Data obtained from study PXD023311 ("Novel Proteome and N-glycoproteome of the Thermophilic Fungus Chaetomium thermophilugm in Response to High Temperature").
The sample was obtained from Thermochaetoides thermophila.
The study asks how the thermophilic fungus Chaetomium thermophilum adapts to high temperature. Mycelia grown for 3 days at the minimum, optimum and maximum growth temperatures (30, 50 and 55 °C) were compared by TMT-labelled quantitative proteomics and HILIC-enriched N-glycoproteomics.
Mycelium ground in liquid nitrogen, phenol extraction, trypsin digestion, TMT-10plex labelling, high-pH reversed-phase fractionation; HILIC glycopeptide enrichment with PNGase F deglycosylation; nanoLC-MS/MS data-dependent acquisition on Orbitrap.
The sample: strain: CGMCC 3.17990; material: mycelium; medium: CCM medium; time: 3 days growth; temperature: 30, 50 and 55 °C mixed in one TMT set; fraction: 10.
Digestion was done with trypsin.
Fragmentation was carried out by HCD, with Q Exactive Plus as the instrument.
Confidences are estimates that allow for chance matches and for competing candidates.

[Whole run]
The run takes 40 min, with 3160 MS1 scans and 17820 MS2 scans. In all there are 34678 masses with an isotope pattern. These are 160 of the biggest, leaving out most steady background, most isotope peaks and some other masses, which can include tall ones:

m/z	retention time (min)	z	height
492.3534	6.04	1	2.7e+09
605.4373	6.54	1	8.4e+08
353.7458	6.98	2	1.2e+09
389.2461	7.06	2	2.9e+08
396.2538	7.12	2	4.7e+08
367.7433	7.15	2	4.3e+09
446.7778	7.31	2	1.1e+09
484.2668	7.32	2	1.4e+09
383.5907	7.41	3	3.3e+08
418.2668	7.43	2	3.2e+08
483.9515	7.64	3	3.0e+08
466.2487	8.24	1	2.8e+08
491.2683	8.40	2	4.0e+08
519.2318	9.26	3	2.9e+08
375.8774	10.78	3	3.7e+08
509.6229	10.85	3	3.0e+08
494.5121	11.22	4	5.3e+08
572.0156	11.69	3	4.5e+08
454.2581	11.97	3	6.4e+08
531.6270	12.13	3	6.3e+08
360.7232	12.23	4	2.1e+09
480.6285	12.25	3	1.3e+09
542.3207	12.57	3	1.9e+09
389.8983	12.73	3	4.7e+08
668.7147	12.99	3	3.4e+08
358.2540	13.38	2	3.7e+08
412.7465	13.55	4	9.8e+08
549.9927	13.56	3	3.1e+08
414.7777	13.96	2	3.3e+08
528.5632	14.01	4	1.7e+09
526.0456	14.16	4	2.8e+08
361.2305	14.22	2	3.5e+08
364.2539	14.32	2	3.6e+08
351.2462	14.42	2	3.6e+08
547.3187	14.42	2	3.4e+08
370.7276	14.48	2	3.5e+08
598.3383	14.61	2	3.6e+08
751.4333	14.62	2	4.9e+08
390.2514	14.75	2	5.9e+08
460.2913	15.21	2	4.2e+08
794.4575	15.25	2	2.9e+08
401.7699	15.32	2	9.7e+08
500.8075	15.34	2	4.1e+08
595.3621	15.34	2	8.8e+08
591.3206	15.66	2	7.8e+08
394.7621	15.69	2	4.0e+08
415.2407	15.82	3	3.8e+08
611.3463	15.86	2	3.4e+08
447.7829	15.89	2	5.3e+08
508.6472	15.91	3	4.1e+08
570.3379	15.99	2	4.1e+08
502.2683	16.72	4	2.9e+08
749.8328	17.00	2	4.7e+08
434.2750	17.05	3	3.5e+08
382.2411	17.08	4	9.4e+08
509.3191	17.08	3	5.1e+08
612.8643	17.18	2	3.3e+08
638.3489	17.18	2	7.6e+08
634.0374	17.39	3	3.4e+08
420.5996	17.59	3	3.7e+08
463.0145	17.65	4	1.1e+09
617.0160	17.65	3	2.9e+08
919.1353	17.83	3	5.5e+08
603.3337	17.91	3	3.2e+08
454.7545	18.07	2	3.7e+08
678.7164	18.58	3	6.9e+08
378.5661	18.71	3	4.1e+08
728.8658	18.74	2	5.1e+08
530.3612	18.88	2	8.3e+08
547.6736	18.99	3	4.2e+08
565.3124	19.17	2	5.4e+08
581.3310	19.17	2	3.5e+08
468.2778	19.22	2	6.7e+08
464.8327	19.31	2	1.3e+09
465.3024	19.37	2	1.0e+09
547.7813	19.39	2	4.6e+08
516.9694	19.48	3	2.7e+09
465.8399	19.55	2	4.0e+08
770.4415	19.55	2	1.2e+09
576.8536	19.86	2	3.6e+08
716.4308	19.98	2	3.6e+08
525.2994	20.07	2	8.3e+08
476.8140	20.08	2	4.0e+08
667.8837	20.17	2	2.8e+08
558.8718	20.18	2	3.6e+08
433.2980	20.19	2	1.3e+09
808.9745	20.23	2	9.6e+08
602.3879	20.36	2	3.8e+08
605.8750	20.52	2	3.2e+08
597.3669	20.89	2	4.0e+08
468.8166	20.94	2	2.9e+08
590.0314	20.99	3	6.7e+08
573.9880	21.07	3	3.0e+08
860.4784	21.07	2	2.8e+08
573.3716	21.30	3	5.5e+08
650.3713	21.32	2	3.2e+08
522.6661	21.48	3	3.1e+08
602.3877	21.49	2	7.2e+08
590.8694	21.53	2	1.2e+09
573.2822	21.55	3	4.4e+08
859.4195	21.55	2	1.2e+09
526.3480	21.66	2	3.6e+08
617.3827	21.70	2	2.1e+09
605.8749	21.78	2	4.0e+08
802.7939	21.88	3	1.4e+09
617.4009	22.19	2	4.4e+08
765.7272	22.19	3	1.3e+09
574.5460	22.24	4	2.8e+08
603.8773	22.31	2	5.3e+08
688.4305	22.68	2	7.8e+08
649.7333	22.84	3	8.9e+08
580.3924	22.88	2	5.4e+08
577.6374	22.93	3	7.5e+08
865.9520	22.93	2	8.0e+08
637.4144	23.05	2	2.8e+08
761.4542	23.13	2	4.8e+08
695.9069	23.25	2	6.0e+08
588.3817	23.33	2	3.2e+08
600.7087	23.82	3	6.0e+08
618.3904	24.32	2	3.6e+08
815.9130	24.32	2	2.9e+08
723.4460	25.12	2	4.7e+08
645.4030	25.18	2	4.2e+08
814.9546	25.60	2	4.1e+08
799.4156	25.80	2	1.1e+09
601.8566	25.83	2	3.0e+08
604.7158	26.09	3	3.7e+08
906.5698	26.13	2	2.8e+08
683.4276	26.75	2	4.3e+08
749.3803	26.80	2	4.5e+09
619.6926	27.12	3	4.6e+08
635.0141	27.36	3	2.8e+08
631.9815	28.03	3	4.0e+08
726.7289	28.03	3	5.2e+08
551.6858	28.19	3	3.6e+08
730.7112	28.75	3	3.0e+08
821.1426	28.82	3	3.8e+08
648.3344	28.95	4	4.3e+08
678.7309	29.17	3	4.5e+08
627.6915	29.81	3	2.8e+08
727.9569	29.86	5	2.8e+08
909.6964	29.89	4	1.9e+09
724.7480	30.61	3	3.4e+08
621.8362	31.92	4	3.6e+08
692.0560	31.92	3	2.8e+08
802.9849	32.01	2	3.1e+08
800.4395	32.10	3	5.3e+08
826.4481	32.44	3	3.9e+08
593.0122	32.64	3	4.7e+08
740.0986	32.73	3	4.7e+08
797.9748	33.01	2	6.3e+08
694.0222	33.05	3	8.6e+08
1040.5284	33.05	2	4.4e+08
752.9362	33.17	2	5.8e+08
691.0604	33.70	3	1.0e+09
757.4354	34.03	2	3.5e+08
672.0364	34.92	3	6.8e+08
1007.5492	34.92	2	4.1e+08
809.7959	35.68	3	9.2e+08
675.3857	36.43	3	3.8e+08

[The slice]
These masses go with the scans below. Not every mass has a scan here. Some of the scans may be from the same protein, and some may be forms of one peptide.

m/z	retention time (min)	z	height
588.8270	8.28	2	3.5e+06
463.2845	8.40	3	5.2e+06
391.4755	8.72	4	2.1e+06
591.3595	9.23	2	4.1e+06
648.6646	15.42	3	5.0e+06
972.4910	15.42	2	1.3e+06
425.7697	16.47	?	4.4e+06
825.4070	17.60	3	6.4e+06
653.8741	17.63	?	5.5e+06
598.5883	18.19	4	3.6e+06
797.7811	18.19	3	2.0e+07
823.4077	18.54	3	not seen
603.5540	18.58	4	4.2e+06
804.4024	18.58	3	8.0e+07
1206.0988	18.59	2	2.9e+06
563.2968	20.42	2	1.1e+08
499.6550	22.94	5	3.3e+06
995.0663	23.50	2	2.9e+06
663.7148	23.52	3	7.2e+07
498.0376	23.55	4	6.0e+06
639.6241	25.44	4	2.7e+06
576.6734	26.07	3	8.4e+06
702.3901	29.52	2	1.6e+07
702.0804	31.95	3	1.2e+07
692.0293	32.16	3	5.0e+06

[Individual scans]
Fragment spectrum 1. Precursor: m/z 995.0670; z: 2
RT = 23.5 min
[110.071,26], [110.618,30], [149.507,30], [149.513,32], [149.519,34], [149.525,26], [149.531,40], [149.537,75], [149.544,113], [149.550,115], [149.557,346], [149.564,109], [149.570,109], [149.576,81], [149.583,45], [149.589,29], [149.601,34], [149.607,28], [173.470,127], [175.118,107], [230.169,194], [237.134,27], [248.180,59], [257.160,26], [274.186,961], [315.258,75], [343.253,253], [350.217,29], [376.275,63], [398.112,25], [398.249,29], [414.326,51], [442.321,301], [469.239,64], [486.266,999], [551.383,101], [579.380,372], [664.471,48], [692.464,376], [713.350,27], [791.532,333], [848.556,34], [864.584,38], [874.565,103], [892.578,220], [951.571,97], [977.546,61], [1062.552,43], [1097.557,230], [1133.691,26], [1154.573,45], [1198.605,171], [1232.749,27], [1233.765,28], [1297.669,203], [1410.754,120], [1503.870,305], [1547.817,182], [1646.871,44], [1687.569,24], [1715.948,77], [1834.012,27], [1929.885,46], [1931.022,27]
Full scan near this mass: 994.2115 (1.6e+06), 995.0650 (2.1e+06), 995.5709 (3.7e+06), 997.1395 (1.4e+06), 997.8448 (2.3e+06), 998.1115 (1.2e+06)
Peptide: [+229.1629]-LVHLVTPSGVGVDPDVR [firm]
Protein: Acetyl-CoA hydrolase (CTHT_0015140, G0S1X1, Chaetomium thermophilum)
Explained peaks:
* 486.27 = y(4)
* 274.19 = y(2)
* 692.46 = b(4)
* 579.38 = b(3)
* 791.53 = b(5)
* 1503.87 = b(13)
* 442.32 = b(2)
* 343.25 = b(1)
* 1097.56 = y(11)
* 892.58 = b(6)
* 1297.67 = y(13)
* 230.17 = tag ion
* 1547.82 = y(15)
* 1198.61 = y(12)
* 1410.75 = y(14)
* 175.12 = y(1)
* 874.57 = b(6)-H2O
* 551.38 = a(3)
* 1715.95 = b(15)
* 315.26 = a(1)
* 469.24 = y(4)-NH3
* 414.33 = a(2)
* 664.47 = a(4)
* 1646.87 = y(16)
* 864.58 = a(6)
* 350.22 = internal VHL
* 237.13 = internal VH
* 1232.75 = b(10)
* 257.16 = y(2)-NH3
* 110.07 = immonium H
* 1133.69 = b(9)

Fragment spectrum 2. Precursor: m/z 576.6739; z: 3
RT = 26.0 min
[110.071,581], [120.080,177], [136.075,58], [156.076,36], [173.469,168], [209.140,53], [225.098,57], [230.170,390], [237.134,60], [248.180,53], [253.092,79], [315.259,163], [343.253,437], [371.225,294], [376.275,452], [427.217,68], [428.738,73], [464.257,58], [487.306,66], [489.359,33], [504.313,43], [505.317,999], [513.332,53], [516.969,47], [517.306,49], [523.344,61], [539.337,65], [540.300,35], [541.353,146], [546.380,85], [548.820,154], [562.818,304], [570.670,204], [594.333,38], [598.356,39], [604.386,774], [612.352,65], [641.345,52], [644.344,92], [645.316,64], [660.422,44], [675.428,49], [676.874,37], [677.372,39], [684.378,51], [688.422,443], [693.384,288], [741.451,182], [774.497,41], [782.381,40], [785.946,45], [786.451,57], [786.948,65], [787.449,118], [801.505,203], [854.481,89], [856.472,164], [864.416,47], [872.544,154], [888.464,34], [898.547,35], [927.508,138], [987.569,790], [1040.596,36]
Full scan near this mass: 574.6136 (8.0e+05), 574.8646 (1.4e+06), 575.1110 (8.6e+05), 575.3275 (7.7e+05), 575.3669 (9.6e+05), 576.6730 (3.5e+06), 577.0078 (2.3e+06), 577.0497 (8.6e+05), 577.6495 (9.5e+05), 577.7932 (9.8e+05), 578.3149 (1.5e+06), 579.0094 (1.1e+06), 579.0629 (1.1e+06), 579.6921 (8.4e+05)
Peptide: [+229.1629]-IPTFLADHVEK[+229.1629] [firm]
Protein: Acetyl-CoA hydrolase (CTHT_0015140, G0S1X1, Chaetomium thermophilum)
Explained peaks:
* 505.32 = y(2)
* 987.57 = b(7)
* 604.39 = y(3)
* 110.07 = immonium H
* 376.28 = y(1)
* 688.42 = b(4)
* 343.25 = b(1)
* 230.17 = tag ion
* 562.82 = b(8) 2+
* 371.23 = y(4) 2+
* 693.38 = y(10) 2+
* 570.67 = parent-H2O 3+
* 801.51 = b(5)
* 741.45 = y(4)
* 120.08 = immonium F
* 856.47 = y(5)
* 315.26 = a(1)
* 872.54 = b(6)
* 541.35 = b(3)
* 927.51 = y(6)
* 253.09 = internal DH
* 428.74 = y(5) 2+
* 487.31 = y(2)-H2O
* 612.35 = b(9) 2+
* 523.34 = b(3)-H2O
* 237.13 = internal HV
* 464.26 = y(6) 2+
* 225.10 = internal DH-CO
* 209.14 = internal HV-CO
* 684.38 = y(10)-H2O 2+
* 660.42 = a(4)
* 677.37 = b(10) 2+ isotope
* 594.33 = y(8) 2+
* 676.87 = b(10) 2+
* 1040.60 = y(7)

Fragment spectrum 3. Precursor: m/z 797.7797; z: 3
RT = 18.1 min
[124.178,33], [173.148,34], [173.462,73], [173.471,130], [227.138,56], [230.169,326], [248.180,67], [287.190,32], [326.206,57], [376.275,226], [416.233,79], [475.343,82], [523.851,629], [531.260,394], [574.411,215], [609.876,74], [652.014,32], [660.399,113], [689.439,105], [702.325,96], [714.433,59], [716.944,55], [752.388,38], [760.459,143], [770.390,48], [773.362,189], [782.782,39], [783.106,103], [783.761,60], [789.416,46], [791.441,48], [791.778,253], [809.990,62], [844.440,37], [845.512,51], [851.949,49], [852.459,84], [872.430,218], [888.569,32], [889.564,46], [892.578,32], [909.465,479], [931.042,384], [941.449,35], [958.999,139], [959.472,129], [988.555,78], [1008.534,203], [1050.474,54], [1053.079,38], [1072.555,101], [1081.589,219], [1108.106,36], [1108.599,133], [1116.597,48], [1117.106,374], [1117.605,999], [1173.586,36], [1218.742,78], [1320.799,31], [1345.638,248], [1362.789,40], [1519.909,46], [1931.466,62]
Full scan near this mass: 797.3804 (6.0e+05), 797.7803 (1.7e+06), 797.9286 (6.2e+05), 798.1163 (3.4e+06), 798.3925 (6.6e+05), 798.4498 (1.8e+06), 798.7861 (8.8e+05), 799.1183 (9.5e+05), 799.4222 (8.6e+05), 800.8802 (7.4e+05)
Peptide: [+229.1629]-GEDGNAVSLTGDK[+229.1629]DVVK[+229.1629] [firm]
Protein: Uncharacterized protein (CTHT_0063190, G0SEB8, Chaetomium thermophilum)
Explained peaks:
* 523.85 = y(5) 2+
* 909.47 = b(14) 2+
* 531.26 = b(3)
* 931.04 = y(14) 2+
* 230.17 = tag ion
* 791.78 = parent-H2O 3+
* 1345.64 = b(12)
* 376.28 = y(1)
* 872.43 = b(7)
* 574.41 = y(3)
* 1008.53 = b(16) 2+
* 773.36 = b(6)
* 760.46 = y(10) 2+
* 959.00 = b(15) 2+
* 660.40 = y(8) 2+
* 689.44 = y(4)
* 1072.56 = b(9)
* 702.33 = b(5)
* 475.34 = y(2)
* 416.23 = b(2)
* 1218.74 = y(7)
* 988.56 = y(15) 2+
* 609.88 = y(7) 2+
* 809.99 = y(11) 2+
* 716.94 = y(9) 2+
* 845.51 = y(12) 2+
* 851.95 = b(13) 2+
* 1519.91 = y(10)
* 1053.08 = y(16) 2+
* 844.44 = a(7)
* 1173.59 = b(10)
* 941.45 = b(8)-H2O
* 287.19 = b(1)

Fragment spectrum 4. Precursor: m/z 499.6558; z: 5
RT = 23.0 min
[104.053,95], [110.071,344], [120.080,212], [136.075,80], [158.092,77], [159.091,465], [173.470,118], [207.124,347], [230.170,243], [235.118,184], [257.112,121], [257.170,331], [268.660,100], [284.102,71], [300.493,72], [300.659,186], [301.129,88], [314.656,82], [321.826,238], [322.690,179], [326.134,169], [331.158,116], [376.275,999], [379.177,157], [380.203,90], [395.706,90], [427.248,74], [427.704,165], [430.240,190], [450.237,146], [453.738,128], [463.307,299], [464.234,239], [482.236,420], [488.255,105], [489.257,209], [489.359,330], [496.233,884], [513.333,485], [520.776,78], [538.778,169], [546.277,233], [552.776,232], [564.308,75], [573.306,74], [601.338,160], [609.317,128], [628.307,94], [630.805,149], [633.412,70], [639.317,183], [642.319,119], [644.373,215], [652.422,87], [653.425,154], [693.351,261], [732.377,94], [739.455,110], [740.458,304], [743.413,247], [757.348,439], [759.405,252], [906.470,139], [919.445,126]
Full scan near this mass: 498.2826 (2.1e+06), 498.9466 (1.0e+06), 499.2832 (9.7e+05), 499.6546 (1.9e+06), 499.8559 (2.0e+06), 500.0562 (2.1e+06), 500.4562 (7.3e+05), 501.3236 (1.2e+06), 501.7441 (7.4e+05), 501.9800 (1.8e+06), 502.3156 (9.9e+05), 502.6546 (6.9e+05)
Peptide: [+229.1629]-GM[+15.9949]GHEPHLLWNAFDMHK[+229.1629] [firm]
Protein: Acetyl-CoA hydrolase (CTHT_0015140, G0S1X1, Chaetomium thermophilum)
Explained peaks:
* 376.28 = y(1)
* 496.23 = b(7) 2+
* 513.33 = y(2)
* 159.09 = immonium W
* 757.35 = b(5)
* 207.12 = internal PH-CO
* 110.07 = immonium H
* 257.17 = y(2) 2+
* 693.35 = b(10)-H2O 2+
* 759.41 = y(4)
* 230.17 = tag ion
* 546.28 = y(7) 2+
* 552.78 = b(8) 2+
* 644.37 = y(3)
* 120.08 = immonium F
* 489.26 = y(6) 2+
* 235.12 = internal PH
* 639.32 = y(8) 2+
* 322.69 = y(3) 2+
* 427.70 = b(6) 2+
* 379.18 = b(5) 2+
* 630.81 = y(8)-NH3 2+
* 906.47 = y(5)
* 453.74 = y(5) 2+
* 609.32 = b(9) 2+
* 331.16 = b(7) 3+
* 104.05 = immonium M
* 628.31 = b(4)
* 380.20 = y(4) 2+
* 301.13 = internal WN
* 314.66 = b(4) 2+
* 564.31 = b(4)-CH4SO
* 427.25 = b(3)-CH4SO

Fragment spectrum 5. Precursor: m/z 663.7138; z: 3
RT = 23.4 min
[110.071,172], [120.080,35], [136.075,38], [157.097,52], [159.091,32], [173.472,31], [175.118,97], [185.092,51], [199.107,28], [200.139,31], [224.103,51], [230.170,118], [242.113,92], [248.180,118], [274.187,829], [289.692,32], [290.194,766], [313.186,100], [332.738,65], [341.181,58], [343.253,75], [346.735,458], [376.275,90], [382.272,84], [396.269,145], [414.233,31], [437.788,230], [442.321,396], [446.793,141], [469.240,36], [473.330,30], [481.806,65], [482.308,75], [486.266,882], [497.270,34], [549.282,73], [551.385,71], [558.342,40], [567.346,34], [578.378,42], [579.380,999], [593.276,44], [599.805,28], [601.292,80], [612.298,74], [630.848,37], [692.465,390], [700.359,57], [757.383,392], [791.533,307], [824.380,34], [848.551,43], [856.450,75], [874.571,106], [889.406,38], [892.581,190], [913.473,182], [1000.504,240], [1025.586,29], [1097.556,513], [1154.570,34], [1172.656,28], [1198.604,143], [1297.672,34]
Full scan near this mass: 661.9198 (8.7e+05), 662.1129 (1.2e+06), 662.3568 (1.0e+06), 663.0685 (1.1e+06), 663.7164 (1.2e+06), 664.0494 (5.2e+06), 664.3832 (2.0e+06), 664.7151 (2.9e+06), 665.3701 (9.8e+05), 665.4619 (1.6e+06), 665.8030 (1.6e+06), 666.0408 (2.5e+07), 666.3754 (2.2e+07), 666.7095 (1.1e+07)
The same neutral mass as scan 1, at another charge and at about the same time. Recurring here: that scan's b(5), b(6), y(1), y(2), y(4), y(11), y(12) and y(13).
Peptide: [+229.1629]-LVHLVTPSGVGVDPDVR [firm]
Protein: Acetyl-CoA hydrolase (CTHT_0015140, G0S1X1, Chaetomium thermophilum)
Explained peaks:
* 579.38 = b(3)
* 486.27 = y(4)
* 274.19 = y(2)
* 290.19 = b(3) 2+
* 1097.56 = y(11)
* 346.74 = b(4) 2+
* 442.32 = b(2)
* 757.38 = y(7)
* 692.47 = b(4)
* 791.53 = b(5)
* 1000.50 = y(10)
* 437.79 = b(6)-H2O 2+
* 892.58 = b(6)
* 913.47 = y(9)
* 110.07 = immonium H
* 396.27 = b(5) 2+
* 1198.60 = y(12)
* 446.79 = b(6) 2+
* 230.17 = tag ion
* 874.57 = b(6)-H2O
* 313.19 = internal GVGV
* 175.12 = y(1)
* 242.11 = internal PSG
* 601.29 = y(5)
* 856.45 = y(8)
* 343.25 = b(1)
* 549.28 = y(11) 2+
* 551.39 = a(3)
* 341.18 = internal PSGV
* 700.36 = y(6)
* 157.10 = internal GV
* 185.09 = internal PS
* 224.10 = internal PSG-H2O
* 558.34 = b(9)-H2O 2+
* 469.24 = y(4)-NH3
* 497.27 = internal PSGVGV
* 567.35 = b(9) 2+
* 1297.67 = y(13)
* 199.11 = internal TP
* 599.81 = y(12) 2+

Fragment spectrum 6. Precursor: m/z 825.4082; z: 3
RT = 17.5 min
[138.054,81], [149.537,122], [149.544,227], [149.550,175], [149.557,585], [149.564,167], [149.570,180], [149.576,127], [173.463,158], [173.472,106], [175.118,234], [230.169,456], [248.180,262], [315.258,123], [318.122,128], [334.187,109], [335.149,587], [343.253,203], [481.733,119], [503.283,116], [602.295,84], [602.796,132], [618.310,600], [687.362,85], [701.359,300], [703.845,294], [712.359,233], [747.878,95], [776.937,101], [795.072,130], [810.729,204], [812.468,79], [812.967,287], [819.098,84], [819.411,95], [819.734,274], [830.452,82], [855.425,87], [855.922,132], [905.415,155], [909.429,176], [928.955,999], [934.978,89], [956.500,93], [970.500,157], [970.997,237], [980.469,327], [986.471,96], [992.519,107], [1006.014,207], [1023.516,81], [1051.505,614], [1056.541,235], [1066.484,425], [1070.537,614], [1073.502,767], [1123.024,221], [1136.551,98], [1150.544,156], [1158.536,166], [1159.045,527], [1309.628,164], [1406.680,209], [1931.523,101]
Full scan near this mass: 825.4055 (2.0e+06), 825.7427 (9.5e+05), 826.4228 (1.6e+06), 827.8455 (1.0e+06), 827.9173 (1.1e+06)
Peptide: [+229.1629]-LC[+57.0215]DFGSAAPPRPAPTTAAEC[+57.0215]R [firm]
Protein: non-specific serine/threonine protein kinase (CTHT_0024900, G0S5N5, Chaetomium thermophilum)
Explained peaks:
* 928.96 = y(18) 2+
* 1073.50 = y(10)
* 1070.54 = b(19) 2+
* 1051.51 = b(8)
* 618.31 = b(3)
* 335.15 = y(2)
* 230.17 = tag ion
* 1066.48 = y(20) 2+
* 980.47 = b(7)
* 701.36 = b(11) 2+
* 703.85 = y(13)-NH3 2+
* 819.73 = parent-NH3 3+
* 971.00 = b(17) 2+ isotope
* 175.12 = y(1)
* 712.36 = y(13) 2+
* 1406.68 = y(13)-NH3
* 1006.01 = b(18) 2+
* 343.25 = b(1)
* 909.43 = b(6)
* 1309.63 = y(12)-NH3
* 970.50 = b(17) 2+
* 1150.54 = b(20) 2+
* 905.42 = y(8)
* 855.92 = y(17) 2+ isotope
* 318.12 = y(2)-NH3
* 315.26 = a(1)
* 503.28 = b(2)
* 986.47 = y(19) 2+
* 747.88 = y(14) 2+
* 934.98 = b(16) 2+
* 855.43 = y(17) 2+
* 1023.52 = a(8)

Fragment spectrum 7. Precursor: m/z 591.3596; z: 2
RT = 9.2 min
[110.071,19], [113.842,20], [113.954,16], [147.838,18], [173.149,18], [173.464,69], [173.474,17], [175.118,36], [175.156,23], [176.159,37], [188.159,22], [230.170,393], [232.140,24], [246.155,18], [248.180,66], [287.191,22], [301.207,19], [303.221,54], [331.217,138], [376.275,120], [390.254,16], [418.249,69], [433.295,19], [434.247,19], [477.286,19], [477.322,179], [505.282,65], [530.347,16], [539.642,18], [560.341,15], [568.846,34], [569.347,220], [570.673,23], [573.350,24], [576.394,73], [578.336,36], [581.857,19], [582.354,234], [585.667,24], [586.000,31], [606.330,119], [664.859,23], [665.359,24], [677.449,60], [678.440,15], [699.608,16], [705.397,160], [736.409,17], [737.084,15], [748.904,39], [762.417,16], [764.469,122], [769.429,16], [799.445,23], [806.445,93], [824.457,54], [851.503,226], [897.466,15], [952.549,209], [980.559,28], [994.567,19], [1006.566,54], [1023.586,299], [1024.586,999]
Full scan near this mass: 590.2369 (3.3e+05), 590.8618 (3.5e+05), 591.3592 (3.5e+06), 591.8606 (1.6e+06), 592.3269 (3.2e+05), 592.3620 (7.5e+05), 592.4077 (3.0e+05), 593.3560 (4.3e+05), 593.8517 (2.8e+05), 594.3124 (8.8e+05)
Peptide: [+229.1629]-TSSSLTK[+229.1629] [speculative]
Protein: P68 RBP/TagC-like beta-propeller domain-containing protein (CTHT_0065190, G0SG64, Chaetomium thermophilum), if the peptide is right
Explained peaks:
* 230.17 = tag ion
* 582.35 = parent-H2O 2+
* 851.50 = y(6)
* 477.32 = y(2)
* 705.40 = b(5)
* 331.22 = b(1)
* 764.47 = y(5)
* 376.28 = y(1)
* 806.45 = b(6)
* 418.25 = b(2)
* 505.28 = b(3)
* 303.22 = a(1)
* 477.29 = a(3)
* 390.25 = a(2)

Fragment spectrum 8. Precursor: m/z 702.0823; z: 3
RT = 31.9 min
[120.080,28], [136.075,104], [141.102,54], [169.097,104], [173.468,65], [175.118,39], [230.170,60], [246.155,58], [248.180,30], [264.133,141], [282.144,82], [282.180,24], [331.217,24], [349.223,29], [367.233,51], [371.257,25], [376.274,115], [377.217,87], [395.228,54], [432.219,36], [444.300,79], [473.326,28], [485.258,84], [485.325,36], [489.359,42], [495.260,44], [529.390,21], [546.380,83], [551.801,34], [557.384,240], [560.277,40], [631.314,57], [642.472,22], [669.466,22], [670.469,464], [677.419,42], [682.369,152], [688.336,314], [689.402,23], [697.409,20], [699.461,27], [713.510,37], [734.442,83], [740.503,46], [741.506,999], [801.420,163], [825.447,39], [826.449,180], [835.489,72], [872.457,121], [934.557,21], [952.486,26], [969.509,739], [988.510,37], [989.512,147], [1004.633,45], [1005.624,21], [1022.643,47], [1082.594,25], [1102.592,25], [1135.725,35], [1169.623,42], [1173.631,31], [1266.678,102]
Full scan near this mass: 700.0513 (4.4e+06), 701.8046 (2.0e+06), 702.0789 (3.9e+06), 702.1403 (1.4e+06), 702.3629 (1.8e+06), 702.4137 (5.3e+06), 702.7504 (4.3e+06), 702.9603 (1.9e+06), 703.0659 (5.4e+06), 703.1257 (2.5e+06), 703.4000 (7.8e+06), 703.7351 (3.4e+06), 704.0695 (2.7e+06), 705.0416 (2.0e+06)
Peptide: [+229.1629]-TLLLAPPSLPALGAQGEAR [firm]
Protein: Uncharacterized protein (CTHT_0063190, G0SEB8, Chaetomium thermophilum)
Explained peaks:
* 741.51 = b(5)
* 969.51 = y(10)
* 670.47 = b(4)
* 688.34 = y(7)
* 557.38 = b(3)
* 801.42 = y(8)
* 682.37 = y(14) 2+
* 264.13 = internal PPS-H2O
* 872.46 = y(9)
* 169.10 = internal AP
* 1266.68 = y(13)
* 485.26 = y(10) 2+
* 282.14 = internal PPS
* 444.30 = b(2)
* 230.17 = tag ion
* 246.16 = y(2)
* 631.31 = y(6)
* 395.23 = internal PPSL
* 141.10 = internal AP-CO
* 1022.64 = b(8)
* 1004.63 = b(8)-H2O
* 1169.62 = y(12)
* 560.28 = y(5)
* 175.12 = y(1)
* 713.51 = a(5)
* 432.22 = y(4)
* 1135.73 = b(9)
* 952.49 = y(10)-NH3
* 1082.59 = y(11)
* 331.22 = b(1)
* 282.18 = internal LAP
* 642.47 = a(4)
* 529.39 = a(3)
Another precursor seems to contribute: [+229.1629]-IAAPDEYLAVTGMGIK[+229.1629] (3+, m/z 703.07): y(1) 376.27, b(3) 485.33, y(2) 489.36, y(3) 546.38, y(4) 677.42, b(5) 697.41, y(5) 734.44, b(6) 826.45, y(6) 835.49, y(7) 934.56, b(7) 989.51, b(8) 1102.59, b(9) 1173.63

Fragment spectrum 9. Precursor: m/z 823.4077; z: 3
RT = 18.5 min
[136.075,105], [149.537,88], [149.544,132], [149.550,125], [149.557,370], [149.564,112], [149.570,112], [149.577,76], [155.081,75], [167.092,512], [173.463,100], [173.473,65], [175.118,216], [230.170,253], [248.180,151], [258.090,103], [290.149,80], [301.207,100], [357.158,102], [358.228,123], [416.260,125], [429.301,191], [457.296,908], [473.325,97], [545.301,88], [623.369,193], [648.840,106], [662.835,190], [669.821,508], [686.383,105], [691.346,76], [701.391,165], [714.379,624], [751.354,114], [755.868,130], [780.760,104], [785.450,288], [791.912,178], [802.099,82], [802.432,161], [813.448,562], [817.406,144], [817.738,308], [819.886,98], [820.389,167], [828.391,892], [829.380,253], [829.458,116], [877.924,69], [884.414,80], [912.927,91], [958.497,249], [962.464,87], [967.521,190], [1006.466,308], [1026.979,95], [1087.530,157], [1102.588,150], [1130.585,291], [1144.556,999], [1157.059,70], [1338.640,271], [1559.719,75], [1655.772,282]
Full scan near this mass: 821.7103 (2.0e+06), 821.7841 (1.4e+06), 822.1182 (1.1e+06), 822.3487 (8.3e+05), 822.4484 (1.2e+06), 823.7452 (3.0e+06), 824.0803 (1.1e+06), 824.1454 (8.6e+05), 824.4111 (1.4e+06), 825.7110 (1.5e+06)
Peptide: [+229.1629]-AGVPC[+57.0215]VPGYH[+57.0215]GEEQGVEQLR [good]
Protein: Acetyl-CoA hydrolase (CTHT_0015140, G0S1X1, Chaetomium thermophilum)
Explained peaks:
* 1144.56 = y(10)
* 457.30 = b(3)
* 828.39 = y(14) 2+
* 714.38 = b(5)
* 813.45 = b(6)
* 669.82 = y(11) 2+
* 1006.47 = y(17) 2+
* 817.74 = parent-NH3 3+
* 1130.59 = b(9)
* 785.45 = a(6)
* 1655.77 = y(14)
* 1338.64 = y(11)
* 230.17 = tag ion
* 958.50 = y(8)
* 175.12 = y(1)
* 429.30 = a(3)
* 662.84 = b(10) 2+
* 967.52 = b(8)
* 820.39 = b(13) 2+
* 701.39 = y(6)
* 1087.53 = y(9)
* 1102.59 = a(9)
* 817.41 = parent-H2O 3+
* 755.87 = b(12) 2+
* 416.26 = y(3)
* 358.23 = b(2)
* 829.46 = y(7)
* 751.35 = y(12) 2+
* 136.08 = immonium Y
* 686.38 = a(5)
* 258.09 = internal PC[+57.0215]
* 357.16 = internal VPC[+57.0215]
* 301.21 = b(1)
* 1026.98 = b(17) 2+
* 912.93 = b(15) 2+
* 545.30 = y(4)
* 962.46 = b(16) 2+
* 884.41 = b(14) 2+
* 691.35 = b(11) 2+
* 155.08 = internal PG
* 877.92 = y(15) 2+

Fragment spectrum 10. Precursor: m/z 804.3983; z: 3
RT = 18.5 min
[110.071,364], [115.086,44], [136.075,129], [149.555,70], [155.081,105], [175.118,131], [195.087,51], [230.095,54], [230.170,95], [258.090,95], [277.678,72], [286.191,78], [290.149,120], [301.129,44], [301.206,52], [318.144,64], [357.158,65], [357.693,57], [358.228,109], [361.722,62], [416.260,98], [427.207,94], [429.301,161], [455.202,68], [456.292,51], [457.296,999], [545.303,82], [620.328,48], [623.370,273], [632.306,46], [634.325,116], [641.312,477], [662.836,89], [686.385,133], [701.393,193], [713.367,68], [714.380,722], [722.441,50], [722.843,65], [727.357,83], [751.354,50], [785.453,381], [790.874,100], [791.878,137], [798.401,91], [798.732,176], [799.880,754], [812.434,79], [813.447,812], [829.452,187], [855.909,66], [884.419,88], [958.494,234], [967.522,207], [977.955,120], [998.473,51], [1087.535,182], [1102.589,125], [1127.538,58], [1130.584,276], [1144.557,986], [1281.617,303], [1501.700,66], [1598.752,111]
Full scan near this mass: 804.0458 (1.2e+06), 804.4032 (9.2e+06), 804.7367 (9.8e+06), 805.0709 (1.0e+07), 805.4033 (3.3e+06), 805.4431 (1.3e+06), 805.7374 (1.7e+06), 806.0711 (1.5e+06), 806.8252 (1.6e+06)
Relative to scan 9, the neutral mass is about 57.03 Da lighter. Shared peaks include that scan's y(1), y(3), y(4), y(6), y(7), y(8), y(9) and y(10). Moved by the same mass, divided by the ion's charge: that scan's b(10) 2+ to 634.33, b(11) 2+ to 662.84, b(12) 2+ to 727.36, b(13) 2+ to 791.88, b(14) 2+ to 855.91.
Peptide: [+229.1629]-AGVPC[+57.0215]VPGYHGEEQGVEQLR [firm]
Protein: Acetyl-CoA hydrolase (CTHT_0015140, G0S1X1, Chaetomium thermophilum)
Explained peaks:
* 457.30 = b(3)
* 1144.56 = y(10)
* 813.45 = b(6)
* 799.88 = y(14) 2+
* 714.38 = b(5)
* 641.31 = y(11) 2+
* 785.45 = a(6)
* 110.07 = immonium H
* 1281.62 = y(11)
* 1130.58 = b(9)
* 958.49 = y(8)
* 967.52 = b(8)
* 701.39 = y(6)
* 829.45 = y(7)
* 1087.54 = y(9)
* 798.73 = parent-NH3 3+
* 429.30 = a(3)
* 791.88 = b(13) 2+
* 686.39 = a(5)
* 175.12 = y(1)
* 136.08 = immonium Y
* 1102.59 = a(9)
* 977.96 = y(17) 2+
* 634.33 = b(10) 2+
* 1598.75 = y(14)
* 358.23 = b(2)
* 155.08 = internal PG
* 790.87 = y(14)-H2O 2+
* 416.26 = y(3)
* 230.17 = tag ion
* 258.09 = internal PC[+57.0215]
* 798.40 = parent-H2O 3+
* 662.84 = b(11) 2+
* 884.42 = b(15) 2+
* 727.36 = b(12) 2+
* 545.30 = y(4)
* 455.20 = internal PGYH
* 855.91 = b(14) 2+
* 1501.70 = y(13)
* 722.84 = y(12) 2+
* 357.16 = internal VPC[+57.0215]
* 318.14 = internal PGY
* 1127.54 = y(10)-NH3
* 230.10 = internal PC[+57.0215]-CO
* 301.21 = b(1)
* 195.09 = internal HG
* 998.47 = b(17) 2+
* 751.35 = y(13) 2+
* 632.31 = y(11)-H2O 2+
* 301.13 = internal YH

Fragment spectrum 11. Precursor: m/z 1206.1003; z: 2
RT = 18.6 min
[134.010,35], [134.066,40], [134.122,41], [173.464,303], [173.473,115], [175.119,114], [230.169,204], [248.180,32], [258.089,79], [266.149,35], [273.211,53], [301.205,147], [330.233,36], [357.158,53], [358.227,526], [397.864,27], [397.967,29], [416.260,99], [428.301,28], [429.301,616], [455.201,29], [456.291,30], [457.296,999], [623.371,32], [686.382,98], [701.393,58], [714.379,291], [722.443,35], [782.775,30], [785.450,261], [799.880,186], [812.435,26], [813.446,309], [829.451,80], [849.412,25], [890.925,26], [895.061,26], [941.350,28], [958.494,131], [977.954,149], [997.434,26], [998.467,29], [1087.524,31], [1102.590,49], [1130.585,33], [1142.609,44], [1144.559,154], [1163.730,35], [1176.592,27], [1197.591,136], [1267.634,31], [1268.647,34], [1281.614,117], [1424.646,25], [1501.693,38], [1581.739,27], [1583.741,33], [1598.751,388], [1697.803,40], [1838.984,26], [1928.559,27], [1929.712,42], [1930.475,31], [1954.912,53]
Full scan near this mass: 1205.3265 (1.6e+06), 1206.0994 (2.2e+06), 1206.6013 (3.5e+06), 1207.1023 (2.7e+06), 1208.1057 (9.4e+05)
The same neutral mass as scan 10, at another charge and at about the same time. The peaks in common include scan 10's y(8), y(9), y(10), y(11), y(13), y(14), y(14) 2+ and y(17) 2+.
Peptide: [+229.1629]-AGVPC[+57.0215]VPGYHGEEQGVEQLR [firm]
Protein: Acetyl-CoA hydrolase (CTHT_0015140, G0S1X1, Chaetomium thermophilum)
Explained peaks:
* 457.30 = b(3)
* 429.30 = a(3)
* 358.23 = b(2)
* 1598.75 = y(14)
* 813.45 = b(6)
* 714.38 = b(5)
* 785.45 = a(6)
* 230.17 = tag ion
* 799.88 = y(14) 2+
* 1144.56 = y(10)
* 977.95 = y(17) 2+
* 301.21 = b(1)
* 1197.59 = parent-NH3 2+
* 958.49 = y(8)
* 1281.61 = y(11)
* 175.12 = y(1)
* 416.26 = y(3)
* 686.38 = a(5)
* 829.45 = y(7)
* 258.09 = internal PC[+57.0215]
* 701.39 = y(6)
* 1954.91 = y(17)
* 357.16 = internal VPC[+57.0215]
* 273.21 = a(1)
* 1102.59 = a(9)
* 1697.80 = y(15)
* 1501.69 = y(13)
* 330.23 = a(2)
* 1268.65 = b(10) isotope
* 1130.59 = b(9)
* 1087.52 = y(9)
* 1267.63 = b(10)
* 998.47 = b(17) 2+
* 455.20 = internal PGYH
* 1581.74 = y(14)-NH3
* 849.41 = y(15) 2+

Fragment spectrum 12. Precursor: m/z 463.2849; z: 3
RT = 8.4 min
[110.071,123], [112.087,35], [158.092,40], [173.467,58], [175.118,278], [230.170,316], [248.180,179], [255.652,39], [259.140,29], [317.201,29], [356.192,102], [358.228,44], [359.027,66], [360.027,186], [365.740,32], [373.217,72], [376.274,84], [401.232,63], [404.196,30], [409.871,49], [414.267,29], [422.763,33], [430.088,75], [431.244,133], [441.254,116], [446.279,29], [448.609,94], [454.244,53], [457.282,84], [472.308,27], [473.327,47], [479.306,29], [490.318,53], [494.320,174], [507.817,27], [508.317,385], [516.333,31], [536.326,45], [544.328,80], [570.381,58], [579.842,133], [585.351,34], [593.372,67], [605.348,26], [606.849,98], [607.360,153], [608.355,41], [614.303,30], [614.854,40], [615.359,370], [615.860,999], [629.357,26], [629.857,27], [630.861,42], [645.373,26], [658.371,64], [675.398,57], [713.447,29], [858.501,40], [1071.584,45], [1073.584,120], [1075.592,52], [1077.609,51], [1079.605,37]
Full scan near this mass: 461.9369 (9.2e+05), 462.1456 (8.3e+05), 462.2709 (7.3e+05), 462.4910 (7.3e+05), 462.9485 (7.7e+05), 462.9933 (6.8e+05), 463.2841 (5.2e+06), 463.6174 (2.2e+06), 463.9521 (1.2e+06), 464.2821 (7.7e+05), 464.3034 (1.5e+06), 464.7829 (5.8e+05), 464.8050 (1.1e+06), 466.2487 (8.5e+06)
Peptide: [+229.1629]-SNINK[+229.1629]PTR [firm]
Protein: Methyltransferase domain-containing protein (CTHT_0068510, G0SH32, Chaetomium thermophilum)
Explained peaks:
* 508.32 = b(5) 2+
* 230.17 = tag ion
* 175.12 = y(1)
* 431.24 = b(2)
* 356.19 = y(3)-NH3
* 457.28 = parent-H2O 3+
* 544.33 = b(3)
* 373.22 = y(3)
* 658.37 = b(4)
* 536.33 = y(7) 2+
* 158.09 = y(1)-NH3
* 112.09 = immonium R-NH3
* 422.76 = y(5) 2+
* 365.74 = y(4) 2+
* 516.33 = a(3)
* 713.45 = y(4)-NH3
* 317.20 = b(1)
* 479.31 = y(6) 2+
* 259.14 = y(2)-NH3

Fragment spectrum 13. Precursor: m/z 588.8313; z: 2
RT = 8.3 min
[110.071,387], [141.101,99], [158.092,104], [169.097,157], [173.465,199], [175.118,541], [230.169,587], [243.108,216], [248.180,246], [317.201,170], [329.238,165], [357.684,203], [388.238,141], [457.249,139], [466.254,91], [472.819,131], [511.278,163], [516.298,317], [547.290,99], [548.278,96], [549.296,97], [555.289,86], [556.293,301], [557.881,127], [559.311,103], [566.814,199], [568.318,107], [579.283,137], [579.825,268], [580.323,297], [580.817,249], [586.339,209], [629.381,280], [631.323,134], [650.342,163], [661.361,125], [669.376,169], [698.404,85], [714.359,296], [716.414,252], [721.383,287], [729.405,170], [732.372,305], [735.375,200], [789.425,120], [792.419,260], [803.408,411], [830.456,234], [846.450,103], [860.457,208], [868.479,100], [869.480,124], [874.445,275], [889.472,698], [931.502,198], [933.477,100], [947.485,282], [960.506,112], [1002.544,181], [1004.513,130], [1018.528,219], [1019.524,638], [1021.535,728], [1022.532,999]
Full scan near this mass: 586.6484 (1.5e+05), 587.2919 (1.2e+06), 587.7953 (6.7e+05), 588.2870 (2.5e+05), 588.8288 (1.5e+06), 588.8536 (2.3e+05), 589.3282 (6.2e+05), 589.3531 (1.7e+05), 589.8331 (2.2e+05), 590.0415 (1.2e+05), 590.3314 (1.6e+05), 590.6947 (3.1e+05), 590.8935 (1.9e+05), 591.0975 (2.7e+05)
Peptide: [+229.1629]-SAQLSNTAR [firm]
Protein: Sec39 domain-containing protein (CTHT_0065010, G0SG47, Chaetomium thermophilum)
Explained peaks:
* 230.17 = tag ion
* 175.12 = y(1)
* 516.30 = b(3)
* 580.32 = parent-H2O 2+ isotope
* 629.38 = b(4)
* 579.83 = parent-H2O 2+
* 716.41 = b(5)
* 830.46 = b(6)
* 860.46 = y(8)
* 931.50 = b(7)
* 1002.54 = b(8)
* 317.20 = b(1)
* 388.24 = b(2)
* 661.36 = y(6)
* 789.43 = y(7)
* 158.09 = y(1)-NH3
* 548.28 = y(5)
* 698.40 = b(5)-H2O
Another precursor seems to contribute: [+229.1629]-TNEGTAAPAATTATTR (3+, m/z 588.31): y(5) 549.30, b(4) 631.32, y(6) 650.34, y(7) 721.38, b(5) 732.37, y(8) 792.42, b(6) 803.41, b(7) 874.45, y(9) 889.47, y(10) 960.51

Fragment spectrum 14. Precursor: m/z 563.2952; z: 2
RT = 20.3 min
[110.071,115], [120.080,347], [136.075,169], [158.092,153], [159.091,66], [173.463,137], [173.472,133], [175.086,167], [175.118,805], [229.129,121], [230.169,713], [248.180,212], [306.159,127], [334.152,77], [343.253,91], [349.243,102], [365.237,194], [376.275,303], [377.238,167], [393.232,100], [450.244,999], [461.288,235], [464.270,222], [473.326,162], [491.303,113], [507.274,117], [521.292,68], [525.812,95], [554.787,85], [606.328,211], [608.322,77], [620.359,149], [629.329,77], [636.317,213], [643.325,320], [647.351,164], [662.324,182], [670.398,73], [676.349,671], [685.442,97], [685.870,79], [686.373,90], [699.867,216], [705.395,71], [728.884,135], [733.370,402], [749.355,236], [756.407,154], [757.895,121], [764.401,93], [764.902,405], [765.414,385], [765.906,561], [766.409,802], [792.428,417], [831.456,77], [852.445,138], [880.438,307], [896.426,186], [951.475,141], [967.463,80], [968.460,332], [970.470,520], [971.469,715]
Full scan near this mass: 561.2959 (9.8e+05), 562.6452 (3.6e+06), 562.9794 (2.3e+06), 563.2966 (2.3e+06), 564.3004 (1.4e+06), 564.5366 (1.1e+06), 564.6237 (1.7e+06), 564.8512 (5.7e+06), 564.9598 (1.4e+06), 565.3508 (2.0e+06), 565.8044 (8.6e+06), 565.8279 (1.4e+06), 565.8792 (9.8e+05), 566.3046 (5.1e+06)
Peptide: [+229.1629]-FSPDGFAR [firm]
Protein: Acetyl-CoA hydrolase (CTHT_0015140, G0S1X1, Chaetomium thermophilum)
Explained peaks:
* 450.24 = y(4)
* 175.12 = y(1)
* 230.17 = tag ion
* 676.35 = b(4)
* 733.37 = b(5)
* 120.08 = immonium F
* 880.44 = b(6)
* 749.36 = y(7)
* 464.27 = b(2)
* 662.32 = y(6)
* 377.24 = b(1)
* 158.09 = y(1)-NH3
* 951.48 = b(7)
* 852.45 = a(6)
* 229.13 = y(2)-NH3
* 349.24 = a(1)
* 554.79 = parent-NH3 2+

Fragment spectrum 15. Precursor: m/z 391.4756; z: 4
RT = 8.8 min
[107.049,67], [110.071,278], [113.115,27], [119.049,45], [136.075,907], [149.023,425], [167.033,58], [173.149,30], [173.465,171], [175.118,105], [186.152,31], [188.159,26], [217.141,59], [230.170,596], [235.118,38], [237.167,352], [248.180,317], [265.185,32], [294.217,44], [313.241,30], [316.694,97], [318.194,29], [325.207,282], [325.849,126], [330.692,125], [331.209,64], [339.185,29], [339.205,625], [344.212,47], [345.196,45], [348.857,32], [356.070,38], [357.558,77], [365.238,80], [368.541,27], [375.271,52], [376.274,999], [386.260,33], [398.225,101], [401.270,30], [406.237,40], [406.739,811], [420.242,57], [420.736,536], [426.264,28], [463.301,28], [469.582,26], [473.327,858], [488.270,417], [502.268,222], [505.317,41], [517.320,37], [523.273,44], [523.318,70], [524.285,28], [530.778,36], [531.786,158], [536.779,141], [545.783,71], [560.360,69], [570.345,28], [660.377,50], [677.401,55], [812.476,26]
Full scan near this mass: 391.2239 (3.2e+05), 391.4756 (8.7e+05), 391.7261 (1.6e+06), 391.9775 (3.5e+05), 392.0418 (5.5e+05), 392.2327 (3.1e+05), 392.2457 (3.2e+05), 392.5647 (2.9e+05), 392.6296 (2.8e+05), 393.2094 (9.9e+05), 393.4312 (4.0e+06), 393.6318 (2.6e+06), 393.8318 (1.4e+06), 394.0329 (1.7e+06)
Peptide: [+229.1629]-GRPHYYSPK[+229.1629] [firm]
Protein: Signal peptidase subunit 3 (CTHT_0028510, G0S7R1, Chaetomium thermophilum)
Explained peaks:
* 376.27 = y(1)
* 136.08 = immonium Y
* 473.33 = y(2)
* 339.21 = b(4) 2+
* 230.17 = tag ion
* 420.74 = b(5) 2+
* 237.17 = y(2) 2+
* 110.07 = immonium H
* 502.27 = b(6) 2+
* 536.78 = b(7)-H2O 2+
* 330.69 = b(4)-NH3 2+
* 545.78 = b(7) 2+
* 523.32 = b(3)-NH3
* 560.36 = y(3)
* 677.40 = b(4)
* 660.38 = b(4)-NH3
* 235.12 = internal PH
* 426.26 = b(2)-NH3

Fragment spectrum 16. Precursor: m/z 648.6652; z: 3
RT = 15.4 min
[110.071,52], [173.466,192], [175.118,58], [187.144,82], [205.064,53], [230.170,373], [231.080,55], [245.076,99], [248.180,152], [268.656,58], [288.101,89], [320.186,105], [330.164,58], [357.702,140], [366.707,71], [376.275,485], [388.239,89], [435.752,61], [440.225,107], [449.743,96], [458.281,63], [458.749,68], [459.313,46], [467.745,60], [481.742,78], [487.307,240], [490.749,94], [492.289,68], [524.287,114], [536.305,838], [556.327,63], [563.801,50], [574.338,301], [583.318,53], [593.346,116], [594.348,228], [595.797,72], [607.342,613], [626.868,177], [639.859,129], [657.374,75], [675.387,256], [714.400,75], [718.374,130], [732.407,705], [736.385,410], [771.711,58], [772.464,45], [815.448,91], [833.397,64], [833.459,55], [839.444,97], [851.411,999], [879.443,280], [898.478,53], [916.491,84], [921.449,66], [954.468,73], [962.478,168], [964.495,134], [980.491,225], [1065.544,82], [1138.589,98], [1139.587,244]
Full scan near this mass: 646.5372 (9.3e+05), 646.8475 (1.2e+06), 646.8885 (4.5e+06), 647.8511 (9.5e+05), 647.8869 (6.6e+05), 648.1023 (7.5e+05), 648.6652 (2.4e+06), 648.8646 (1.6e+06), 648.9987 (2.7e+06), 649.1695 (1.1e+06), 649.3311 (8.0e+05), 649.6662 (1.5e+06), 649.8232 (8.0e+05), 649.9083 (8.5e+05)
Peptide: [+229.1629]-ASVSTGM[+15.9949]TLDEAC[+57.0215]K[+229.1629] [firm]
Protein: Mitochondrial import inner membrane translocase subunit TIM16 (CTHT_0044620, G0S956, Chaetomium thermophilum)
Explained peaks:
* 851.41 = y(5)
* 536.31 = y(2)
* 732.41 = b(6)
* 607.34 = y(3)
* 376.28 = y(1)
* 736.39 = y(4)
* 230.17 = tag ion
* 574.34 = b(4)
* 879.44 = b(7)
* 675.39 = b(5)
* 487.31 = b(3)
* 980.49 = b(8)
* 962.48 = b(8)-H2O
* 964.50 = y(6)
* 718.37 = y(4)-H2O
* 245.08 = internal DE
* 815.45 = b(7)-CH4SO
* 388.24 = b(2)
* 916.49 = b(8)-CH4SO
* 1065.54 = y(7)
* 657.37 = b(5)-H2O
* 714.40 = b(6)-H2O
* 833.40 = y(5)-H2O
* 556.33 = b(4)-H2O
* 330.16 = internal TLD
* 268.66 = y(2) 2+
* 205.06 = internal GM[+15.9949]
* 459.31 = a(3)

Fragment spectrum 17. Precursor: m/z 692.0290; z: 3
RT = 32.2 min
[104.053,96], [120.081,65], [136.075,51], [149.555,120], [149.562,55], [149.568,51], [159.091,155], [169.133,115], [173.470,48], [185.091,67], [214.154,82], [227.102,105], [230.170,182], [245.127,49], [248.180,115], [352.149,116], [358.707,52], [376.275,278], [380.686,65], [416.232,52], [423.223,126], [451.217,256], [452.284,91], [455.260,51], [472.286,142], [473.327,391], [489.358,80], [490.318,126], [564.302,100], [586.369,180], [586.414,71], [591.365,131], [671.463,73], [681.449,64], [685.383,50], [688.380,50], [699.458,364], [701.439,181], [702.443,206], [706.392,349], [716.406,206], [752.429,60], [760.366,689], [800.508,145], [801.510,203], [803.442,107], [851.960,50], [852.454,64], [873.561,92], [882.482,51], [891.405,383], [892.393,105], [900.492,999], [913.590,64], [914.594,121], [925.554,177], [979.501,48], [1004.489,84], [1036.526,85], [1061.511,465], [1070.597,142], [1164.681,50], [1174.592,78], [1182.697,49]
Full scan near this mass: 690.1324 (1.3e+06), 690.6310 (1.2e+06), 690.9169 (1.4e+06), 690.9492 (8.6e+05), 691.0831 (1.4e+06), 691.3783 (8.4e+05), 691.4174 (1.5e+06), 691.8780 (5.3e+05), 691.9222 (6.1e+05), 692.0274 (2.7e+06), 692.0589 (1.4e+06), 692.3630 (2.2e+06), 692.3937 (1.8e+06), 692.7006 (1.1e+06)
Peptide: [+229.1629]-ADTQDMLGLPSPFPISR [firm]
Protein: Importin N-terminal domain-containing protein (CTHT_0011710, G0S0Y8, Chaetomium thermophilum)
Explained peaks:
* 900.49 = y(8)
* 760.37 = b(5)
* 1061.51 = b(8)
* 891.41 = b(6)
* 716.41 = y(6)
* 230.17 = tag ion
* 472.29 = y(4)
* 1070.60 = y(10)
* 803.44 = y(7)
* 104.05 = immonium M
* 1004.49 = b(7)
* 1174.59 = b(9)
* 120.08 = immonium F
* 358.71 = y(6) 2+
* 416.23 = b(2)
* 455.26 = y(4)-NH3
* 882.48 = y(8)-H2O

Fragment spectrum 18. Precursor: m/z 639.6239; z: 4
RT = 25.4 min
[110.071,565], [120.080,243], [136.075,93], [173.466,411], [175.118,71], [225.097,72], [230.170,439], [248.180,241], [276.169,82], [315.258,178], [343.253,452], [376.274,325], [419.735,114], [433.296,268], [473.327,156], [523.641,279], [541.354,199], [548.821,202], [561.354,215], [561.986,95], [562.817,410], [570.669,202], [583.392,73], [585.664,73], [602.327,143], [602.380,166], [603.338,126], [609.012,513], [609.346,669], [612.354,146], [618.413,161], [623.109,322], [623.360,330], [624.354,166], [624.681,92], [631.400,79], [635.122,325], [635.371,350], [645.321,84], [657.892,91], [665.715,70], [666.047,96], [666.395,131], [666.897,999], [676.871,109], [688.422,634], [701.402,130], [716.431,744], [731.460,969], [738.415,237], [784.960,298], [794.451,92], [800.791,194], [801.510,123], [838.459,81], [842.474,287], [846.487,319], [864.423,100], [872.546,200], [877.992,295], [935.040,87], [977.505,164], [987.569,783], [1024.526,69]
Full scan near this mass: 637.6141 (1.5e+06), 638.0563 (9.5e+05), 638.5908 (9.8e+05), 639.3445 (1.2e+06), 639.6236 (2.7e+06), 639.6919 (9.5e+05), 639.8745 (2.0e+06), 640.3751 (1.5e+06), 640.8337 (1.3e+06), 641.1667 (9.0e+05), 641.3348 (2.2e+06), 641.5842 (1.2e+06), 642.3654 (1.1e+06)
Against scan 2, the neutral mass is about 827.47 Da heavier. Recurring here: scan 2's b(4), b(5), b(6), b(7), b(8) 2+, b(9) 2+, b(10) 2+ and y(1). Moved by the same mass, divided by the ion's charge: that scan's y(4) 2+ to 784.96 (y(10) 2+ here), y(5) 2+ to 842.47 (y(11) 2+ here), y(6) 2+ to 877.99 (y(12) 2+ here).
Peptide: [+229.1629]-IPTFLADHVEK[+229.1629]N[+0.9840]GLQGK[+229.1629] [firm]
Protein: Acetyl-CoA hydrolase (CTHT_0015140, G0S1X1, Chaetomium thermophilum)
Explained peaks:
* 666.90 = y(8) 2+
* 731.46 = y(5)
* 987.57 = b(7)
* 716.43 = y(9) 2+
* 609.35 = b(12) 3+ isotope
* 688.42 = b(4)
* 110.07 = immonium H
* 609.01 = b(12) 3+
* 343.25 = b(1)
* 230.17 = tag ion
* 562.82 = b(8) 2+
* 635.37 = parent-NH3 4+
* 623.36 = y(13) 3+
* 376.27 = y(1)
* 635.12 = parent-H2O 4+
* 846.49 = y(6)
* 784.96 = y(10) 2+
* 877.99 = y(12) 2+
* 842.47 = y(11) 2+
* 523.64 = y(10) 3+
* 433.30 = y(2)
* 120.08 = immonium F
* 738.42 = y(16) 3+
* 561.35 = y(3)
* 570.67 = b(11) 3+
* 872.55 = b(6)
* 541.35 = b(3)
* 315.26 = a(1)
* 602.38 = y(7) 2+
* 612.35 = b(9) 2+
* 701.40 = internal VEK[+229.1629]N[+0.9840]
* 801.51 = b(5)
* 676.87 = b(10) 2+
* 666.05 = b(14) 3+ isotope
* 561.99 = y(11) 3+
* 657.89 = y(8)-H2O 2+
* 645.32 = internal PTFLAD
* 585.66 = y(12) 3+
* 665.72 = b(14) 3+

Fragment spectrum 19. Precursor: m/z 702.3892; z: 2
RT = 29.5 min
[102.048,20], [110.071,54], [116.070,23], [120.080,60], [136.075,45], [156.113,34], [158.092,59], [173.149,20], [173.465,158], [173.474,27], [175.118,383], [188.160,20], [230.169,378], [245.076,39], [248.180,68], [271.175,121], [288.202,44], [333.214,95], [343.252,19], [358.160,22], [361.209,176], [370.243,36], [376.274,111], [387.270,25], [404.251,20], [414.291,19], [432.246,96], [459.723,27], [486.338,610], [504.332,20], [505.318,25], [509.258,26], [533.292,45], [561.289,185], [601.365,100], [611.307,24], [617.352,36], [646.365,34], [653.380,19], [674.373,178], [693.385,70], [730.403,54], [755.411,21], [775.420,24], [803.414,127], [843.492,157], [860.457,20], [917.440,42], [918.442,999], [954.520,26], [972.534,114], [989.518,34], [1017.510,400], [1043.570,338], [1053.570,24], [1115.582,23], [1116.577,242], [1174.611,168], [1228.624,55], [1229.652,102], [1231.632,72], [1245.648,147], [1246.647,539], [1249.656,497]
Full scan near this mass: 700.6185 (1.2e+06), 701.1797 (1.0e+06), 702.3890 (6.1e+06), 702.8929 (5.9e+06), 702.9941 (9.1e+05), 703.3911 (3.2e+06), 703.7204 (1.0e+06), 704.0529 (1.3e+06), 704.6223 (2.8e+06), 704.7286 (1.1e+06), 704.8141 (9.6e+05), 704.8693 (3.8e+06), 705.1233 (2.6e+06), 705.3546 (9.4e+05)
Peptide: [+229.1629]-MAEIEDVVLR [firm]
Protein: Signal peptidase subunit 3 (CTHT_0028510, G0S7R1, Chaetomium thermophilum)
Explained peaks:
* 918.44 = b(6)
* 486.34 = y(4)
* 1017.51 = b(7)
* 175.12 = y(1)
* 230.17 = tag ion
* 1043.57 = y(9)
* 1116.58 = b(8)
* 561.29 = b(3)
* 674.37 = b(4)
* 361.21 = b(1)
* 843.49 = y(7)
* 803.41 = b(5)
* 271.18 = y(2)-NH3
* 972.53 = y(8)
* 1229.65 = b(9)
* 601.37 = y(5)
* 432.25 = b(2)
* 333.21 = a(1)
* 693.39 = parent-H2O 2+
* 158.09 = y(1)-NH3
* 730.40 = y(6)
* 533.29 = a(3)
* 288.20 = y(2)
* 245.08 = internal ED
* 370.24 = y(3)-NH3
* 989.52 = a(7)
* 954.52 = y(8)-H2O
* 387.27 = y(3)
* 775.42 = a(5)
* 358.16 = internal IED
* 404.25 = a(2)

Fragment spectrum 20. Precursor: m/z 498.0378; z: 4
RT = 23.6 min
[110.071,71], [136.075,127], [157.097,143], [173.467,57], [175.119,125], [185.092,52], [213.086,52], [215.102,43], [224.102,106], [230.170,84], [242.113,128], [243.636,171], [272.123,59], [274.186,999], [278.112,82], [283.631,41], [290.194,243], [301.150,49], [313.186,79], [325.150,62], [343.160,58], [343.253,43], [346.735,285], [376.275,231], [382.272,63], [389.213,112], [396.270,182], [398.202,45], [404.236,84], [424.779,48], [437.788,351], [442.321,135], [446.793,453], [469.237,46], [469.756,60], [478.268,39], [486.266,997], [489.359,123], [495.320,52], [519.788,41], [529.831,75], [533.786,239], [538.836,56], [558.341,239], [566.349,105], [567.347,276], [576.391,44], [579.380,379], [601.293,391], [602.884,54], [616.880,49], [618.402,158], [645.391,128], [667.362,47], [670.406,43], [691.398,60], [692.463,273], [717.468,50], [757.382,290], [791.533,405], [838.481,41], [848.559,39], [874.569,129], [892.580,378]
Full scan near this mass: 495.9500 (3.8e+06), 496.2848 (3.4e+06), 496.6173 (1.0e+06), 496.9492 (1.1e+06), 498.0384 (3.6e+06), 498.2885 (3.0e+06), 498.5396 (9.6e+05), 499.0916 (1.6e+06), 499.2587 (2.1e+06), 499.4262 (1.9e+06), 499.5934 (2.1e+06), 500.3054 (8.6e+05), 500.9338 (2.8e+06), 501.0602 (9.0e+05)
Same neutral mass as scan 5, in a different charge state and at about the same time. Recurring here: that scan's b(6), b(6) 2+, b(9) 2+, y(1), y(2), y(4), y(5) and y(7).
Peptide: [+229.1629]-LVHLVTPSGVGVDPDVR [firm]
Protein: Acetyl-CoA hydrolase (CTHT_0015140, G0S1X1, Chaetomium thermophilum)
Explained peaks:
* 274.19 = y(2)
* 486.27 = y(4)
* 446.79 = b(6) 2+
* 791.53 = b(5)
* 601.29 = y(5)
* 579.38 = b(3)
* 892.58 = b(6)
* 437.79 = b(6)-H2O 2+
* 757.38 = y(7)
* 346.74 = b(4) 2+
* 567.35 = b(9) 2+
* 692.46 = b(4)
* 290.19 = b(3) 2+
* 558.34 = b(9)-H2O 2+
* 396.27 = b(5) 2+
* 243.64 = y(4) 2+
* 157.10 = internal GV
* 442.32 = b(2)
* 874.57 = b(6)-H2O
* 645.39 = b(11) 2+
* 242.11 = internal PSG
* 175.12 = y(1)
* 389.21 = y(3)
* 224.10 = internal PSG-H2O
* 230.17 = tag ion
* 313.19 = internal GVGV
* 529.83 = b(8)-H2O 2+
* 110.07 = immonium H
* 272.12 = internal GVD
* 343.16 = internal TPSG
* 538.84 = b(8) 2+
* 495.32 = b(7) 2+
* 213.09 = internal DP
* 185.09 = internal PS
* 301.15 = y(5) 2+
* 616.88 = b(10) 2+
* 469.24 = y(4)-NH3
* 398.20 = internal PSGVG
* 215.10 = internal VD
* 343.25 = b(1)

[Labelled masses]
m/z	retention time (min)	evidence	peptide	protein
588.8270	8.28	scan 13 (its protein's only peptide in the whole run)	[+229.1629]-SAQLSNTAR	Sec39 domain-containing protein (G0SG47) (rests on one peptide)
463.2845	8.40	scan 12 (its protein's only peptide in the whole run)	[+229.1629]-SNINK[+229.1629]PTR	Methyltransferase domain-containing protein (G0SH32) (rests on one peptide)
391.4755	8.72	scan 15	[+229.1629]-GRPHYYSPK[+229.1629]	Signal peptidase subunit 3 (G0S7R1)
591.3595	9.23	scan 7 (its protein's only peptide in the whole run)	[+229.1629]-TSSSLTK[+229.1629] (only a guess)	P68 RBP/TagC-like beta-propeller domain-containing protein (G0SG64), if the peptide is right (rests on one peptide)
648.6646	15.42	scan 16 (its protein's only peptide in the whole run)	[+229.1629]-ASVSTGM[+15.9949]TLDEAC[+57.0215]K[+229.1629]	Mitochondrial import inner membrane translocase subunit TIM16 (G0S956) (rests on one peptide)
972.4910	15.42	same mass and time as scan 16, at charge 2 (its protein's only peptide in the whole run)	[+229.1629]-ASVSTGM[+15.9949]TLDEAC[+57.0215]K[+229.1629]	Mitochondrial import inner membrane translocase subunit TIM16 (G0S956) (rests on one peptide)
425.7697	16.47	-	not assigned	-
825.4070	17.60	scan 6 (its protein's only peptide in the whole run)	[+229.1629]-LC[+57.0215]DFGSAAPPRPAPTTAAEC[+57.0215]R	non-specific serine/threonine protein kinase (G0S5N5) (rests on one peptide)
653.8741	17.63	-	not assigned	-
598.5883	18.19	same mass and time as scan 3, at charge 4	[+229.1629]-GEDGNAVSLTGDK[+229.1629]DVVK[+229.1629]	Uncharacterized protein (G0SEB8)
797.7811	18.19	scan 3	[+229.1629]-GEDGNAVSLTGDK[+229.1629]DVVK[+229.1629]	Uncharacterized protein (G0SEB8)
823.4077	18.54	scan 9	[+229.1629]-AGVPC[+57.0215]VPGYH[+57.0215]GEEQGVEQLR	Acetyl-CoA hydrolase (G0S1X1)
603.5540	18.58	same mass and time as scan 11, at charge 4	[+229.1629]-AGVPC[+57.0215]VPGYHGEEQGVEQLR	Acetyl-CoA hydrolase (G0S1X1)
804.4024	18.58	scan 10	[+229.1629]-AGVPC[+57.0215]VPGYHGEEQGVEQLR	Acetyl-CoA hydrolase (G0S1X1)
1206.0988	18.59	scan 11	[+229.1629]-AGVPC[+57.0215]VPGYHGEEQGVEQLR	Acetyl-CoA hydrolase (G0S1X1)
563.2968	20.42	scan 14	[+229.1629]-FSPDGFAR	Acetyl-CoA hydrolase (G0S1X1)
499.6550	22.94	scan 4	[+229.1629]-GM[+15.9949]GHEPHLLWNAFDMHK[+229.1629]	Acetyl-CoA hydrolase (G0S1X1)
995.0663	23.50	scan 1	[+229.1629]-LVHLVTPSGVGVDPDVR	Acetyl-CoA hydrolase (G0S1X1)
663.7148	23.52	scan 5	[+229.1629]-LVHLVTPSGVGVDPDVR	Acetyl-CoA hydrolase (G0S1X1)
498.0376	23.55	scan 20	[+229.1629]-LVHLVTPSGVGVDPDVR	Acetyl-CoA hydrolase (G0S1X1)
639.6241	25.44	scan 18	[+229.1629]-IPTFLADHVEK[+229.1629]N[+0.9840]GLQGK[+229.1629]	Acetyl-CoA hydrolase (G0S1X1)
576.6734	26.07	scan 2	[+229.1629]-IPTFLADHVEK[+229.1629]	Acetyl-CoA hydrolase (G0S1X1)
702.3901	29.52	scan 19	[+229.1629]-MAEIEDVVLR	Signal peptidase subunit 3 (G0S7R1)
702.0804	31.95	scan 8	[+229.1629]-TLLLAPPSLPALGAQGEAR	Uncharacterized protein (G0SEB8)
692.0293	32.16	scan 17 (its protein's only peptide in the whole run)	[+229.1629]-ADTQDMLGLPSPFPISR	Importin N-terminal domain-containing protein (G0S0Y8) (rests on one peptide)

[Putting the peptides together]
- Scans 1, 2, 4, 5, 9, 10, 11, 14, 18 and 20: 6 peptides of Acetyl-CoA hydrolase (CTHT_0015140, G0S1X1, Chaetomium thermophilum). These scans cover residues 52-68, 329-336, 495-511, 816-835 and 1052-1068 of its 1587 residues.
- Scans 3 and 8: 2 peptides of Uncharacterized protein (CTHT_0063190, G0SEB8, Chaetomium thermophilum). These scans cover residues 35-53 and 126-142 of its 336 residues.
- Scans 15 and 19: 2 peptides of Signal peptidase subunit 3 (CTHT_0028510, G0S7R1, Chaetomium thermophilum). These scans cover residues 52-60 and 166-175 of its 229 residues.